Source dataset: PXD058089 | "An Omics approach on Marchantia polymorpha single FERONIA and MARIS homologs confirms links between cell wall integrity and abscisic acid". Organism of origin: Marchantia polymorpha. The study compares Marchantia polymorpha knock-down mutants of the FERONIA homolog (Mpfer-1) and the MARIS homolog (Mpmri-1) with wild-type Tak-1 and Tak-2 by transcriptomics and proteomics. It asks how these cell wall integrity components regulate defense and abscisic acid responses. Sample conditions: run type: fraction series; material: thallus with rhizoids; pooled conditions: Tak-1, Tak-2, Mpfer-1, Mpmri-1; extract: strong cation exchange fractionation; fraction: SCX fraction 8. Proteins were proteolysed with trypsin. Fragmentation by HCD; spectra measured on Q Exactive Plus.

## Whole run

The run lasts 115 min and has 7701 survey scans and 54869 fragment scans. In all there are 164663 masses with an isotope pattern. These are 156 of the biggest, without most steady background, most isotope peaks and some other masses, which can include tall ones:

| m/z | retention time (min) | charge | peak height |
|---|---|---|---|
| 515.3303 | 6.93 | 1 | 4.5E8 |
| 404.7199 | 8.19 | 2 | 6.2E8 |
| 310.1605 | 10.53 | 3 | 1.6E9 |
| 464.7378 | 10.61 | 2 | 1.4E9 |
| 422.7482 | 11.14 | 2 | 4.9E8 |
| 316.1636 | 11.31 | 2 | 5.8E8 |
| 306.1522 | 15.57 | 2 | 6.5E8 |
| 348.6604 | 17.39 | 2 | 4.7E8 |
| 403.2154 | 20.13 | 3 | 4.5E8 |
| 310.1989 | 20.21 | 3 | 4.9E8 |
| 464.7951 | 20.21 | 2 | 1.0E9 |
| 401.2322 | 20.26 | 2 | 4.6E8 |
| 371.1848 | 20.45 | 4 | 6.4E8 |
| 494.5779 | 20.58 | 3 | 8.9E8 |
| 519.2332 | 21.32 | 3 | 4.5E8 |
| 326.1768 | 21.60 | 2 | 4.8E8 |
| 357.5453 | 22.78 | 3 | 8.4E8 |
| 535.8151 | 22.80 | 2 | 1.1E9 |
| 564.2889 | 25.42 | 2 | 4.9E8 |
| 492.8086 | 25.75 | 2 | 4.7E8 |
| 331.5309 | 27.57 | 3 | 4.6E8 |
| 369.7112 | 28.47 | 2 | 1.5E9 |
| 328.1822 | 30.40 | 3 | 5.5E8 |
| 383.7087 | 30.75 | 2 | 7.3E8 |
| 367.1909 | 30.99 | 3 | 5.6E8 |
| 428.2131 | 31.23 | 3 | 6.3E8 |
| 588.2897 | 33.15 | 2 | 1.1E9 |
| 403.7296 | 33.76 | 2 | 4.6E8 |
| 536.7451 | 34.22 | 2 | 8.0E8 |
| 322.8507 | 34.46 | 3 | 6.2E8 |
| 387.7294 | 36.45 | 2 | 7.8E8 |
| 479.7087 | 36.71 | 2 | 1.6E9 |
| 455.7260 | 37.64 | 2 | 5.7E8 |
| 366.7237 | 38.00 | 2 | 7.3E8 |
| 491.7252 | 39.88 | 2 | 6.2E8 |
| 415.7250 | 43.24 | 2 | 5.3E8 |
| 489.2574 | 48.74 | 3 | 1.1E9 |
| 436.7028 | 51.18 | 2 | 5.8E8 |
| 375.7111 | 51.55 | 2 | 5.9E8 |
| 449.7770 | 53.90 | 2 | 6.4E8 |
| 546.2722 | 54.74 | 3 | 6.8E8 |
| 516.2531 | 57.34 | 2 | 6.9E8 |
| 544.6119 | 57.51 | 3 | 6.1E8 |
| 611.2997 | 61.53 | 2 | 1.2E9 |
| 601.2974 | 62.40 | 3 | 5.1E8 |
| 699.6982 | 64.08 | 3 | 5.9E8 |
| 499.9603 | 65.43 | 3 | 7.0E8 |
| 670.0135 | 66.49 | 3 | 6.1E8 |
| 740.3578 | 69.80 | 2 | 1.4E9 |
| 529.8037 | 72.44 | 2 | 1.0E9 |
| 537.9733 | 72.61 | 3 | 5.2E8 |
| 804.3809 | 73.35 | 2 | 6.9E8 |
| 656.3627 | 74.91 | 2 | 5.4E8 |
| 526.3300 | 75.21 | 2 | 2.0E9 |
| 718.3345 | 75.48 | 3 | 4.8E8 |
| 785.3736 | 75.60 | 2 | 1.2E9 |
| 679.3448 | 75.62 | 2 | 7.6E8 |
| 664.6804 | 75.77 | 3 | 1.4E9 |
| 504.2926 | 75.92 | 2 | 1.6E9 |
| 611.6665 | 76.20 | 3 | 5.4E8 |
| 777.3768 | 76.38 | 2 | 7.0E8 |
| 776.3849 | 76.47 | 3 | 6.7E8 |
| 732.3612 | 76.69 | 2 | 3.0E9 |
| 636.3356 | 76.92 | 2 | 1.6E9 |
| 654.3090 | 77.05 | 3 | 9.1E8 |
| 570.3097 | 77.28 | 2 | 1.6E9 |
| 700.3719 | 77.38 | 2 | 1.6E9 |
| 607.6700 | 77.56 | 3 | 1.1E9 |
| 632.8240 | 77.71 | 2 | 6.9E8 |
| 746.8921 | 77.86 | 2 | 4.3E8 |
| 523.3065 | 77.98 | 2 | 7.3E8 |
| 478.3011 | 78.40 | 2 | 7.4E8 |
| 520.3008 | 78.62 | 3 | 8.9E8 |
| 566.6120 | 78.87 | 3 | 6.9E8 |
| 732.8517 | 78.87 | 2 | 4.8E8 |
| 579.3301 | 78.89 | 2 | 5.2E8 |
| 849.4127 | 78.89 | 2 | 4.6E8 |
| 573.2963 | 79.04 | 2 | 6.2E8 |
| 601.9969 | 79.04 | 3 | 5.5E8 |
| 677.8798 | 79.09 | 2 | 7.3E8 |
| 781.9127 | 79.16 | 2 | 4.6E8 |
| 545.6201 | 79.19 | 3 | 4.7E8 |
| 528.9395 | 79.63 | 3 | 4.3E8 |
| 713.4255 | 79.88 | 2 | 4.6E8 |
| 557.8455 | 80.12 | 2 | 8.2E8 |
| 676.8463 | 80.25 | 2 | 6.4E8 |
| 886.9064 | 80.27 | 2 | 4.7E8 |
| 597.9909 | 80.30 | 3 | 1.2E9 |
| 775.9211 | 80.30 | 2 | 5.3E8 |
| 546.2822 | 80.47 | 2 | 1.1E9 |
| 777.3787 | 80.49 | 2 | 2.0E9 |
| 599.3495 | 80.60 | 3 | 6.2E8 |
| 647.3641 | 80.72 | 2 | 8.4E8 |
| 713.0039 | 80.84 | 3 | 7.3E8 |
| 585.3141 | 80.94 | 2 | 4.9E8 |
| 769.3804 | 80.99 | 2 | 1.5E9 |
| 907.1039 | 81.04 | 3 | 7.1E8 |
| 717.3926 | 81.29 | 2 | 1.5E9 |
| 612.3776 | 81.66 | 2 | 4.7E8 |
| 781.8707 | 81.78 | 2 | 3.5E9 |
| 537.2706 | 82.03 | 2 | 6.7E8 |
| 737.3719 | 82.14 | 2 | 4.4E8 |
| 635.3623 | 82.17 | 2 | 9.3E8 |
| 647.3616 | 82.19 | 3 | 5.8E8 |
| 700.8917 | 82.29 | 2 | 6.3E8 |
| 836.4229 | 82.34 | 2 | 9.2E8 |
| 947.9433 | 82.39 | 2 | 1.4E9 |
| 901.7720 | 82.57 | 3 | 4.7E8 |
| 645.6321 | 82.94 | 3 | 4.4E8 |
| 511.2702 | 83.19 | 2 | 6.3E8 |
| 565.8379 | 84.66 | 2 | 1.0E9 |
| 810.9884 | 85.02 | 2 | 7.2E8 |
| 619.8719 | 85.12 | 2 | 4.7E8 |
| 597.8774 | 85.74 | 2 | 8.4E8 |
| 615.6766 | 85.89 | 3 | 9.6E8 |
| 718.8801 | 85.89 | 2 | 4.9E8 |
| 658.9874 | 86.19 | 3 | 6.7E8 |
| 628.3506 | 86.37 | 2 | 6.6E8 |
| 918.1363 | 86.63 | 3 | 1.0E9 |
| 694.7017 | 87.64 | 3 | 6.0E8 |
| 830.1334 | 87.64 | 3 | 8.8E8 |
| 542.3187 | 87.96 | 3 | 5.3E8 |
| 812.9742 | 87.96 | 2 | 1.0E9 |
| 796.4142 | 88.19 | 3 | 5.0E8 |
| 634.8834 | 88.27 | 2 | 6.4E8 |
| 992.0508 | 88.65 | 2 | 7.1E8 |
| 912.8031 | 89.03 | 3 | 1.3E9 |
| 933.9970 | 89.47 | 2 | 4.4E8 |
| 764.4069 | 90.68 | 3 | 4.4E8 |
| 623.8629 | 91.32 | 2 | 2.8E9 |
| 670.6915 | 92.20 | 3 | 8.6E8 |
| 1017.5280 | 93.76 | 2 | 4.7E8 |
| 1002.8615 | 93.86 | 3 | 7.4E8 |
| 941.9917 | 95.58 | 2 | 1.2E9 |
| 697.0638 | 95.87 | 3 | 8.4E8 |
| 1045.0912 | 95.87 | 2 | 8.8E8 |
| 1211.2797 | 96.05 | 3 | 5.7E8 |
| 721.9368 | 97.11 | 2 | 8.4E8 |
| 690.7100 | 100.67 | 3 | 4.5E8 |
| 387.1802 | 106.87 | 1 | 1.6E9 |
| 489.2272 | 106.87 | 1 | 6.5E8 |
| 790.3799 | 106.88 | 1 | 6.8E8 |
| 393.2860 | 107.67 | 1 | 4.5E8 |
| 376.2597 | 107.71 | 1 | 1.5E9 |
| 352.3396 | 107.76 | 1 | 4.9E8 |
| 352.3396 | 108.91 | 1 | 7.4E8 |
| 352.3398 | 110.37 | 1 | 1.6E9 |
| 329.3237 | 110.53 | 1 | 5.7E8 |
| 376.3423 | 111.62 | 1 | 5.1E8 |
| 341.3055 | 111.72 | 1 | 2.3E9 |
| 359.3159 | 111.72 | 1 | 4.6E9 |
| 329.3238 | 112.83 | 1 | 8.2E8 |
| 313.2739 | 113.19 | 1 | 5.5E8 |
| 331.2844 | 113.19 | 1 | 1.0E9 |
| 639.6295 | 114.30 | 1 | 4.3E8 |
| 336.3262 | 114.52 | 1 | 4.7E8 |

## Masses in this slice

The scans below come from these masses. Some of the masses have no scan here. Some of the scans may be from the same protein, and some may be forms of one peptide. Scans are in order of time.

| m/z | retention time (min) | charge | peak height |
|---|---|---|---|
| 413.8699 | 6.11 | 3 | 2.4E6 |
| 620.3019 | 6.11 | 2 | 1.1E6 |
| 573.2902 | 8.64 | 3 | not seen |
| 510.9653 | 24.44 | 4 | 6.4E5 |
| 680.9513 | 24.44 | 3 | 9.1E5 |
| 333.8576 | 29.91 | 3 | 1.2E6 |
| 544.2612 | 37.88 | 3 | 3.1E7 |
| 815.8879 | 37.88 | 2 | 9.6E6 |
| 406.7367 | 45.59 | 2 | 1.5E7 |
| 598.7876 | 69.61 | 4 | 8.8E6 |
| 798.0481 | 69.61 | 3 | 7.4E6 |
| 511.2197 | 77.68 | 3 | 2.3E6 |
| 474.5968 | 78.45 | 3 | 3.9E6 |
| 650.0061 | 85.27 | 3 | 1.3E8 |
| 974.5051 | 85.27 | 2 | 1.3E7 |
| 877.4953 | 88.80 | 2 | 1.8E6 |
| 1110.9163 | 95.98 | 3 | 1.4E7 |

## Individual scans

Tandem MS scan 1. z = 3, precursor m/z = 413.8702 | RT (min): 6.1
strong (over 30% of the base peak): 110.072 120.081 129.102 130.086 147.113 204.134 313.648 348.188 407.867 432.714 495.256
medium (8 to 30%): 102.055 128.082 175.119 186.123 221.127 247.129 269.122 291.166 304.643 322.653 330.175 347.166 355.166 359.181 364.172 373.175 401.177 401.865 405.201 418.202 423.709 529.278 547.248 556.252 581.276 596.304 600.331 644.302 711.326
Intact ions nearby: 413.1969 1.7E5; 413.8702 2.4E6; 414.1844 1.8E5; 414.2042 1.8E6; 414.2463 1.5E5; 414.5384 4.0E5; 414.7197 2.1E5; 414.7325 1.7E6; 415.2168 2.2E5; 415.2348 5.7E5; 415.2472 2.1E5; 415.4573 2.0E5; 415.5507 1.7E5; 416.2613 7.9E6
Leading candidate: ERDKDTFGSGK
Est. probability: 0.99
Protein: Myb-like domain-containing protein (AXG93_2717s1050, A0A176VSF2)
Annotation:
ion	m/z
a(1)	102.055
imm F	120.081
y(1)-H2O	129.102
y(1)-NH3	130.086
y(1)	147.113
y(2)-H2O	186.123
y(2)	204.134
b(2)-NH3	269.122
y(3)	291.166
b(5)-H2O^2	313.648
b(5)^2	322.653
y(4)-H2O	330.175
y(7)-H2O^2	347.166
y(4)	348.188
b(6)-H2O^2	364.172
b(6)^2	373.175
b(3)	401.177
precursor-H2O^3	407.867
y(5)	495.256
b(4)	529.278
b(10)^2	547.248
y(6)	596.304
b(5)	644.302
y(7)	711.326

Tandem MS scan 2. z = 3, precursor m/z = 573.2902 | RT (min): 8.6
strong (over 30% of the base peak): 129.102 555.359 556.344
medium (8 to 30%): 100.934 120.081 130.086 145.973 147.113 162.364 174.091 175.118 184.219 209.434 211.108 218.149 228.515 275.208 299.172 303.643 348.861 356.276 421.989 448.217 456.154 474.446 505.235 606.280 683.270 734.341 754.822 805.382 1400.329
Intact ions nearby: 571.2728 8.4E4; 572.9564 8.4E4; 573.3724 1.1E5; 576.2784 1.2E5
Leading candidate: KKPQAETEAGATGSGER at M+1
Est. probability: 0.90
Protein: Uncharacterized protein (AXG93_872s1100, A0A176VLF6)
Annotation:
ion	m/z
b(2)^2	129.102
y(1)	175.118
y(6)^2	303.643
y(4)	448.217
y(5)	505.235
y(6)	606.280
y(8)	734.341
y(9)	805.382

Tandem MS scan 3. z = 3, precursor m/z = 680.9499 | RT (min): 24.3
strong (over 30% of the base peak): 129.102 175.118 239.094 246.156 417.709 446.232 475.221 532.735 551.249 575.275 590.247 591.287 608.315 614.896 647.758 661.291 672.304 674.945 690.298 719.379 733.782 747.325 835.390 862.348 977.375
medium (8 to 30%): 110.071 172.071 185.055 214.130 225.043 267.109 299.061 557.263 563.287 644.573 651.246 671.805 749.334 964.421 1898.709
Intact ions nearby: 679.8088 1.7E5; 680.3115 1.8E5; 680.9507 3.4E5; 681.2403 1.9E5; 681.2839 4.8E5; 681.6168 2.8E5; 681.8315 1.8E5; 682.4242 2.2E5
Leading candidate: GRETFKDDDDDGDEAEAR
Est. probability: 0.99
Protein: Myb-like domain-containing protein (AXG93_2717s1050, A0A176VSF2)
Annotation:
ion	m/z
y(1)	175.118
b(2)	214.130
y(2)	246.156
b(7)^2	417.709
y(4)	446.232
b(8)^2	475.221
b(9)^2	532.735
y(5)-H2O	557.263
a(5)	563.287
y(5)	575.275
b(10)^2	590.247
b(5)	591.287
b(11)^2	647.758
precursor-H2O^3	674.945
y(6)	690.298
b(6)	719.379
b(13)^2	733.782
y(7)	747.325
y(8)	862.348
y(9)	977.375

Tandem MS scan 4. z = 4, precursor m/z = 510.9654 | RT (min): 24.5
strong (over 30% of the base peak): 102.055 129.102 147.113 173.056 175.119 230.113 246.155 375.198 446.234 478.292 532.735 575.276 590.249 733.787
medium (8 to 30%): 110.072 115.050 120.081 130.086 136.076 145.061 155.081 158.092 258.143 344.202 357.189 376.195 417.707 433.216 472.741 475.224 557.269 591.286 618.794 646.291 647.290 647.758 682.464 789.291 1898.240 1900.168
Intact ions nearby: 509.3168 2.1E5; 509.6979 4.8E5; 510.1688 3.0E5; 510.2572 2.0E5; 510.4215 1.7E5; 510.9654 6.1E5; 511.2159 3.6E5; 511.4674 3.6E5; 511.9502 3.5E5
The same neutral mass as scan 3, at another charge and at about the same time. The peaks in common include that scan's b(9)^2, b(10)^2, b(11)^2, b(13)^2, y(1), y(2), y(4) and y(5).
Leading candidate: GRETFKDDDDDGDEAEAR
Est. probability: 0.99
Protein: Myb-like domain-containing protein (AXG93_2717s1050, A0A176VSF2)
Annotation:
ion	m/z
imm E	102.055
imm F	120.081
int(DG-CO)	145.061
y(1)-NH3	158.092
int(DG)	173.056
y(1)	175.119
y(2)	246.155
y(3)-H2O	357.189
y(3)	375.198
b(7)^2	417.707
y(4)	446.234
b(8)^2	475.224
b(9)^2	532.735
y(5)-H2O	557.269
y(5)	575.276
b(10)^2	590.249
b(5)	591.286
b(11)^2	647.758
b(13)^2	733.787

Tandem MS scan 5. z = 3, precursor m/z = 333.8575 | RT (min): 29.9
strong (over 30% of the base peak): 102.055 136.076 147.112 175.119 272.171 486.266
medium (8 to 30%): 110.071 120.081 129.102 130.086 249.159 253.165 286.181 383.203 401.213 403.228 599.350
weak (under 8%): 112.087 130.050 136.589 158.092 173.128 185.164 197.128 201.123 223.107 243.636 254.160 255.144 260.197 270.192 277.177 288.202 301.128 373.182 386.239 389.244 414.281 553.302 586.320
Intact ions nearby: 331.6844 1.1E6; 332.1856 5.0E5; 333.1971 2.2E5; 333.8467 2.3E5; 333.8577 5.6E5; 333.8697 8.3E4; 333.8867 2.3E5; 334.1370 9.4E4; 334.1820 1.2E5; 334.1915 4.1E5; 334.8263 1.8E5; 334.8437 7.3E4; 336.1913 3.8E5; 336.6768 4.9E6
Leading candidate: LRTDLEPR
Est. probability: 0.99
Protein: Myb-like domain-containing protein (AXG93_2717s1050, A0A176VSF2)
Annotation:
ion	m/z
imm E	102.055
imm R-NH3	112.087
y(2)^2	136.589
y(1)-NH3	158.092
y(1)	175.119
b(4)^2	243.636
b(2)-NH3	253.165
y(2)-H2O	254.160
y(2)-NH3	255.144
b(2)	270.192
y(2)	272.171
int(RTD)	373.182
y(3)-H2O	383.203
y(3)	401.213
b(4)	486.266
b(5)	599.350

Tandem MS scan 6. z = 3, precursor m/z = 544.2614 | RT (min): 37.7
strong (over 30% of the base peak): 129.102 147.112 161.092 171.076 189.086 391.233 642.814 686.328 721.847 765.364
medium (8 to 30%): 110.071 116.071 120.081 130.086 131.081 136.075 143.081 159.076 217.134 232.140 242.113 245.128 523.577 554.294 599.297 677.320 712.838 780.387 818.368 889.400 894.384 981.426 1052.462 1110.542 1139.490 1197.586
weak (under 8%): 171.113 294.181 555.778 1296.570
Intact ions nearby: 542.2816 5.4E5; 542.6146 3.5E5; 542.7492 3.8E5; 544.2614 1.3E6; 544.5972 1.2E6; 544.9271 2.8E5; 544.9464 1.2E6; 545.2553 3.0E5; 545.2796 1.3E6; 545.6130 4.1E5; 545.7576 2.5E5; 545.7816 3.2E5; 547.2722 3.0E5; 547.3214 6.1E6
Leading candidate: TSASSSSSRPEYPFK
Est. probability: 0.99
Protein: Membrane-associated 30 kDa protein, chloroplastic (AXG93_509s1410, A0A176W979)
Annotation:
ion	m/z
imm F	120.081
y(1)-H2O	129.102
y(1)-NH3	130.086
int(SA-CO)	131.081
imm Y	136.075
y(1)	147.112
int(SA)	159.076
a(2)	161.092
b(2)-H2O	171.076
b(2)	189.086
int(PF-CO)	217.134
b(3)-H2O	242.113
int(PF)	245.128
y(2)	294.181
y(3)	391.233
y(4)	554.294
y(9)^2	555.778
y(10)^2	599.297
y(11)^2	642.814
y(12)-H2O^2	677.320
y(12)^2	686.328
y(13)-H2O^2	712.838
y(13)^2	721.847
y(14)^2	765.364
y(6)	780.387
y(10)	1197.586

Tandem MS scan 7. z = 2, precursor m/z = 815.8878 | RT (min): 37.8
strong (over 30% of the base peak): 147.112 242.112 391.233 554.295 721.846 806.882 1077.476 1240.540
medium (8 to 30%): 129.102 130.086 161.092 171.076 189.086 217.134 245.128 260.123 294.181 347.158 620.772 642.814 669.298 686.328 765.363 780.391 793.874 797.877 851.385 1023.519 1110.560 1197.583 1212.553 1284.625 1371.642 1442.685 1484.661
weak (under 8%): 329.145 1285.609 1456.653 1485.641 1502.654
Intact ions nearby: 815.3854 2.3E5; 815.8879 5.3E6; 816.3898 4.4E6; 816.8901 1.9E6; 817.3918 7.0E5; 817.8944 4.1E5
The same neutral mass as scan 6, at another charge and at about the same time. The peaks in common include that scan's y(3), y(4), y(6), y(10), y(11)^2, y(12)^2, y(13)^2 and y(14)^2.
Leading candidate: TSASSSSSRPEYPFK
Est. probability: 0.99
Protein: Membrane-associated 30 kDa protein, chloroplastic (AXG93_509s1410, A0A176W979)
Annotation:
ion	m/z
y(1)-H2O	129.102
y(1)-NH3	130.086
y(1)	147.112
a(2)	161.092
b(2)-H2O	171.076
b(2)	189.086
int(PF-CO)	217.134
b(3)-H2O	242.112
int(PF)	245.128
b(3)	260.123
y(2)	294.181
b(4)-H2O	329.145
b(4)	347.158
y(3)	391.233
y(4)	554.295
b(12)^2	620.772
y(11)^2	642.814
b(13)^2	669.298
y(12)^2	686.328
y(13)^2	721.846
y(14)^2	765.363
y(6)	780.391
precursor-H2O^2	806.882
b(9)	851.385
y(8)	1023.519
b(11)	1077.476
y(9)	1110.560
y(10)	1197.583
a(12)	1212.553
b(12)	1240.540
y(11)	1284.625
y(12)	1371.642
y(13)	1442.685
b(14)	1484.661

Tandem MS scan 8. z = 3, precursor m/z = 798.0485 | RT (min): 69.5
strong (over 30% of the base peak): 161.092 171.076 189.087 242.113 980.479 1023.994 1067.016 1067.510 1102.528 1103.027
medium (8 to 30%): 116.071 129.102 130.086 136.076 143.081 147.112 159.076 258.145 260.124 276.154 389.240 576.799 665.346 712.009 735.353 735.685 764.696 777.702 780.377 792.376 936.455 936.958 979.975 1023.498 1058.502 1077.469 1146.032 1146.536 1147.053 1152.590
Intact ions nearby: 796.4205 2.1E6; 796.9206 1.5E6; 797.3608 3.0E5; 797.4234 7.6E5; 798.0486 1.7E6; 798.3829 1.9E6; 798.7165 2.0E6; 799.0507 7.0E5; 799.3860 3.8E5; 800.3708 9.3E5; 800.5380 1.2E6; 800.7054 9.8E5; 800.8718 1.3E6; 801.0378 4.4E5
Relative to scan 6, this peptide measures about 761.36 Da heavier. Shared peaks include that scan's b(2) and y(1). Shifted by that mass, divided by the ion's charge: that scan's y(3) to 1152.590 (y(9) here), y(9)^2 to 936.455 (y(15)^2 here), y(10)^2 to 979.975 (y(16)^2 here), y(11)^2 to 1023.498 (y(17)^2 here), y(12)^2 to 1067.016 (y(18)^2 here).
Leading candidate: TSASSSSSRPEYPFKDFEIEK
Est. probability: 0.99
Protein: Membrane-associated 30 kDa protein, chloroplastic (AXG93_509s1410, A0A176W979)
Annotation:
ion	m/z
y(1)-H2O	129.102
y(1)-NH3	130.086
imm Y	136.076
y(1)	147.112
int(SA)	159.076
a(2)	161.092
b(2)-H2O	171.076
b(2)	189.087
b(3)-H2O	242.113
y(2)-H2O	258.145
b(3)	260.124
y(2)	276.154
y(3)	389.240
y(9)^2	576.799
y(5)	665.346
y(19)^3	735.353
y(19)^3 isotope	735.685
y(6)	780.377
precursor-NH3^3	792.376
y(15)^2	936.455
y(15)^2 isotope	936.958
y(16)^2	979.975
y(17)^2	1023.498
y(18)-NH3^2	1058.502
y(18)^2	1067.016
y(18)^2 isotope	1067.510
b(11)	1077.469
y(19)^2	1102.528
y(20)^2	1146.032
y(20)^2 isotope	1146.536
y(9)	1152.590

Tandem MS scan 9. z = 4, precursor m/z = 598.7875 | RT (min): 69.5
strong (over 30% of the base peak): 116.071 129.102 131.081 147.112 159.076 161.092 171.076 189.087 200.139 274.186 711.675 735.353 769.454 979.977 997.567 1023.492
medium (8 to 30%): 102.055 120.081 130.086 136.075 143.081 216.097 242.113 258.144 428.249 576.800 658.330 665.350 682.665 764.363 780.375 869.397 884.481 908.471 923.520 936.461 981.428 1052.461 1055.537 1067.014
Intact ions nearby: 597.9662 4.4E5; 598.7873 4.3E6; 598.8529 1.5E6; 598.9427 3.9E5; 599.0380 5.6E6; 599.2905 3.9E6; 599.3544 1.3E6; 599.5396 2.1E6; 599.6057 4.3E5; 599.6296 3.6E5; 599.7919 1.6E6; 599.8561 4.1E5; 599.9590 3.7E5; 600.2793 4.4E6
Same neutral mass as scan 8, at another charge and at about the same time. Recurring here: that scan's y(5), y(6), y(9)^2, y(15)^2, y(16)^2, y(17)^2, y(18)^2 and y(19)^3.
Leading candidate: TSASSSSSRPEYPFKDFEIEK
Est. probability: 0.99
Protein: Membrane-associated 30 kDa protein, chloroplastic (AXG93_509s1410, A0A176W979)
Annotation:
ion	m/z
imm E	102.055
imm F	120.081
y(1)-H2O	129.102
y(1)-NH3	130.086
int(SA-CO)	131.081
imm Y	136.075
y(1)	147.112
int(SA)	159.076
a(2)	161.092
b(2)-H2O	171.076
b(2)	189.087
b(3)-H2O	242.113
y(2)-H2O	258.144
y(9)^2	576.800
y(10)^2	658.330
y(5)	665.350
y(17)^3	682.665
y(18)^3	711.675
y(19)^3	735.353
y(20)^3	764.363
y(6)	780.375
y(7)	908.471
y(15)^2	936.461
y(16)^2	979.977
y(17)^2	1023.492
y(8)	1055.537
y(18)^2	1067.014
Likely also present: AKLDPLGLDVR/2 at m/z 598.85, with b(2) 200.139, y(2) 274.186, b(4) 428.249, y(7) 769.454, y(8) 884.481, b(9) 923.520, y(9) 997.567

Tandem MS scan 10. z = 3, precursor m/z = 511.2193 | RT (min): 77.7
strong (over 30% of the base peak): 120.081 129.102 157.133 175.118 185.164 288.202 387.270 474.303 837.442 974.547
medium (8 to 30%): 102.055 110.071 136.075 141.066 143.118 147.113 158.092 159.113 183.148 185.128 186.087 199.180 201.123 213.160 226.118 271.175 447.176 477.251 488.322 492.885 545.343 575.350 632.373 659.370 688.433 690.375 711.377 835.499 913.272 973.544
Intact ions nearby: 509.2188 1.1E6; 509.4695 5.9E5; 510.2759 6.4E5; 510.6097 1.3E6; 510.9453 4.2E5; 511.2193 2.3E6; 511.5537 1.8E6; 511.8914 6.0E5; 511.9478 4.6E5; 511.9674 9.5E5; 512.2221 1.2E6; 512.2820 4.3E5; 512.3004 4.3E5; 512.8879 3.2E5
Leading candidate: no peptide assigned

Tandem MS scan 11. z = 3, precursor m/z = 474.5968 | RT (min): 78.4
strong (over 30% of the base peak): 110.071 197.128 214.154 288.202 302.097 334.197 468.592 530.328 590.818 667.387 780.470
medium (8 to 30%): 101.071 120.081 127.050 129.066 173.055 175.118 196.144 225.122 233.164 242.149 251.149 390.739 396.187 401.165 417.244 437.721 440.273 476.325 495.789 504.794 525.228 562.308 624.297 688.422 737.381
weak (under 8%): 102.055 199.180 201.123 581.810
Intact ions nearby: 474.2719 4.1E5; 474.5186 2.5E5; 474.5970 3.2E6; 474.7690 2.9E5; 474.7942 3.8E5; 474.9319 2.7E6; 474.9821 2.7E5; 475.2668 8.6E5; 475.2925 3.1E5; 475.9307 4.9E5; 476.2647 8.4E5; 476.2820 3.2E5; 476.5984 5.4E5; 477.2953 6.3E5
Leading candidate: QIGDEVLHIELR
Est. probability: 0.99
Protein: phosphopantothenoylcysteine decarboxylase (Mp_6g03380, A0AAF6BN44)
Annotation:
ion	m/z
a(1)	101.071
imm E	102.055
imm H	110.071
int(GD)	173.055
y(1)	175.118
a(2)	214.154
b(2)-NH3	225.122
b(2)	242.149
int(LH)	251.149
y(2)	288.202
int(GDE)	302.097
y(5)^2	334.197
y(6)^2	390.739
b(4)-H2O	396.187
int(GDEV)	401.165
y(3)	417.244
b(8)-H2O^2	437.721
y(7)^2	440.273
precursor-H2O^3	468.592
y(8)-H2O^2	495.789
y(8)^2	504.794
b(5)-H2O	525.228
y(4)	530.328
y(9)^2	562.308
y(10)-H2O^2	581.810
y(10)^2	590.818
b(6)-H2O	624.297
y(5)	667.387
b(7)-H2O	737.381
y(6)	780.470

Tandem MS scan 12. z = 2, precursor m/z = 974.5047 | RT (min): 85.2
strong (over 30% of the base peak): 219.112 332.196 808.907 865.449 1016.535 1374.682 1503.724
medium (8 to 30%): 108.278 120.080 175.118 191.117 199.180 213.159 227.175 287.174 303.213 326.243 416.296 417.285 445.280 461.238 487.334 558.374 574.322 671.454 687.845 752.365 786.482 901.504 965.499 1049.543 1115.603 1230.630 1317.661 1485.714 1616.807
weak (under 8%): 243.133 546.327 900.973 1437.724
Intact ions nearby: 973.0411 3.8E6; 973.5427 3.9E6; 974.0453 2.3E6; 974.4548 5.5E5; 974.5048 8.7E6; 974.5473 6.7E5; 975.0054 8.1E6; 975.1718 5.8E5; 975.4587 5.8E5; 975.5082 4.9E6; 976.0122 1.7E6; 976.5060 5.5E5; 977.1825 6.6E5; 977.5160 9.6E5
Leading candidate: FALLEGSDVDDDLAALKR
Est. probability: 0.99
Protein: Membrane-associated 30 kDa protein, chloroplastic (AXG93_509s1410, A0A176W979)
Annotation:
ion	m/z
imm F	120.080
y(1)	175.118
a(2)	191.117
int(LL-CO)	199.180
b(2)	219.112
int(LL)	227.175
int(LE)	243.133
y(2)	303.213
b(3)	332.196
y(3)	416.296
a(4)	417.285
b(4)	445.280
y(4)	487.334
a(5)	546.327
y(5)	558.374
b(5)	574.322
y(6)	671.454
y(13)^2	687.845
y(14)^2	752.365
y(7)	786.482
y(15)^2	808.907
y(16)^2	865.449
y(17)^2	900.973
y(8)	901.504
precursor-H2O^2	965.499
y(9)	1016.535
y(10)	1115.603
y(11)	1230.630
y(12)	1317.661
y(13)	1374.682
y(14)-H2O	1485.714
y(14)	1503.724
y(15)	1616.807

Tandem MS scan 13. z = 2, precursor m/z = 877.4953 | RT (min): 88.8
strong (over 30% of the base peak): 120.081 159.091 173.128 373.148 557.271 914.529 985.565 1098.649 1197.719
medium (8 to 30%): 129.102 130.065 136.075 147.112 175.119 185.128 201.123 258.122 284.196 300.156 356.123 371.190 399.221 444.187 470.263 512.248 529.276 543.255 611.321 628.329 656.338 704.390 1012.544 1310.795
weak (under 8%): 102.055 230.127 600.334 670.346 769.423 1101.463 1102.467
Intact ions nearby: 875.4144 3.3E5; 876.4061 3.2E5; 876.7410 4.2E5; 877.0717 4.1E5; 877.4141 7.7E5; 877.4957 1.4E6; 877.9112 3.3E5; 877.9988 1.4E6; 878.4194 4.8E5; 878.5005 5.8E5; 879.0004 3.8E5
Leading candidate: WADALVIAPISANTLAK
Est. probability: 0.99
Protein: phosphopantothenoylcysteine decarboxylase (Mp_6g03380, A0AAF6BN44)
Annotation:
ion	m/z
y(1)-H2O	129.102
y(1)	147.112
imm W	159.091
int(AL)	185.128
y(2)-NH3	201.123
a(2)	230.127
b(2)	258.122
int(ALV)	284.196
int(DAL)	300.156
int(ADAL)	371.190
b(3)	373.148
int(DALV)	399.221
b(4)	444.187
a(5)	529.276
b(5)	557.271
y(6)-NH3	600.334
b(6)	656.338
y(7)	704.390
b(7)	769.423
y(9)	914.529
y(10)	985.565
y(11)	1098.649
y(12)	1197.719
y(13)	1310.795

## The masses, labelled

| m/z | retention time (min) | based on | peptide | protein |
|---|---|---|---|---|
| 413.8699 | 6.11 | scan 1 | ERDKDTFGSGK | Myb-like domain-containing protein (A0A176VSF2) |
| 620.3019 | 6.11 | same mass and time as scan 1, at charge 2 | ERDKDTFGSGK | Myb-like domain-containing protein (A0A176VSF2) |
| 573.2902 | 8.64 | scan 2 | KKPQAETEAGATGSGER at M+1 | Uncharacterized protein (A0A176VLF6) |
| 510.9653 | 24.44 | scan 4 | GRETFKDDDDDGDEAEAR | Myb-like domain-containing protein (A0A176VSF2) |
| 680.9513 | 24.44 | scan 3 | GRETFKDDDDDGDEAEAR | Myb-like domain-containing protein (A0A176VSF2) |
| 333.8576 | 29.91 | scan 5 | LRTDLEPR | Myb-like domain-containing protein (A0A176VSF2) |
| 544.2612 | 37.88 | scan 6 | TSASSSSSRPEYPFK | Membrane-associated 30 kDa protein, chloroplastic (A0A176W979) |
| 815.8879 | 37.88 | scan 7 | TSASSSSSRPEYPFK | Membrane-associated 30 kDa protein, chloroplastic (A0A176W979) |
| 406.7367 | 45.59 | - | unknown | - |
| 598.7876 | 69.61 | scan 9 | TSASSSSSRPEYPFKDFEIEK | Membrane-associated 30 kDa protein, chloroplastic (A0A176W979) |
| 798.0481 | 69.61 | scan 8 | TSASSSSSRPEYPFKDFEIEK | Membrane-associated 30 kDa protein, chloroplastic (A0A176W979) |
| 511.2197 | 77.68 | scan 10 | unknown | - |
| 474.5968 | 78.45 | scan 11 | QIGDEVLHIELR | phosphopantothenoylcysteine decarboxylase (A0AAF6BN44) |
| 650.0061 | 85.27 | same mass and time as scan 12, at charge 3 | FALLEGSDVDDDLAALKR | Membrane-associated 30 kDa protein, chloroplastic (A0A176W979) |
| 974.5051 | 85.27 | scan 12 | FALLEGSDVDDDLAALKR | Membrane-associated 30 kDa protein, chloroplastic (A0A176W979) |
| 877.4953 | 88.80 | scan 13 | WADALVIAPISANTLAK | phosphopantothenoylcysteine decarboxylase (A0AAF6BN44) |
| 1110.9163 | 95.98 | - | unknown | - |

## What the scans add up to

- Scans 1, 3, 4 and 5: 3 peptides of Myb-like domain-containing protein (AXG93_2717s1050, A0A176VSF2). These scans cover residues 300-307, 381-391 and 427-444 of its 650 residues.
- Scans 6, 7, 8, 9 and 12: 3 peptides of Membrane-associated 30 kDa protein, chloroplastic (AXG93_509s1410, A0A176W979). These scans cover residues 309-326 and 344-364 of its 376 residues.
- Scans 11 and 13: 2 peptides of phosphopantothenoylcysteine decarboxylase (Mp_6g03380, A0AAF6BN44). These scans cover residues 88-99 and 101-117 of its 428 residues.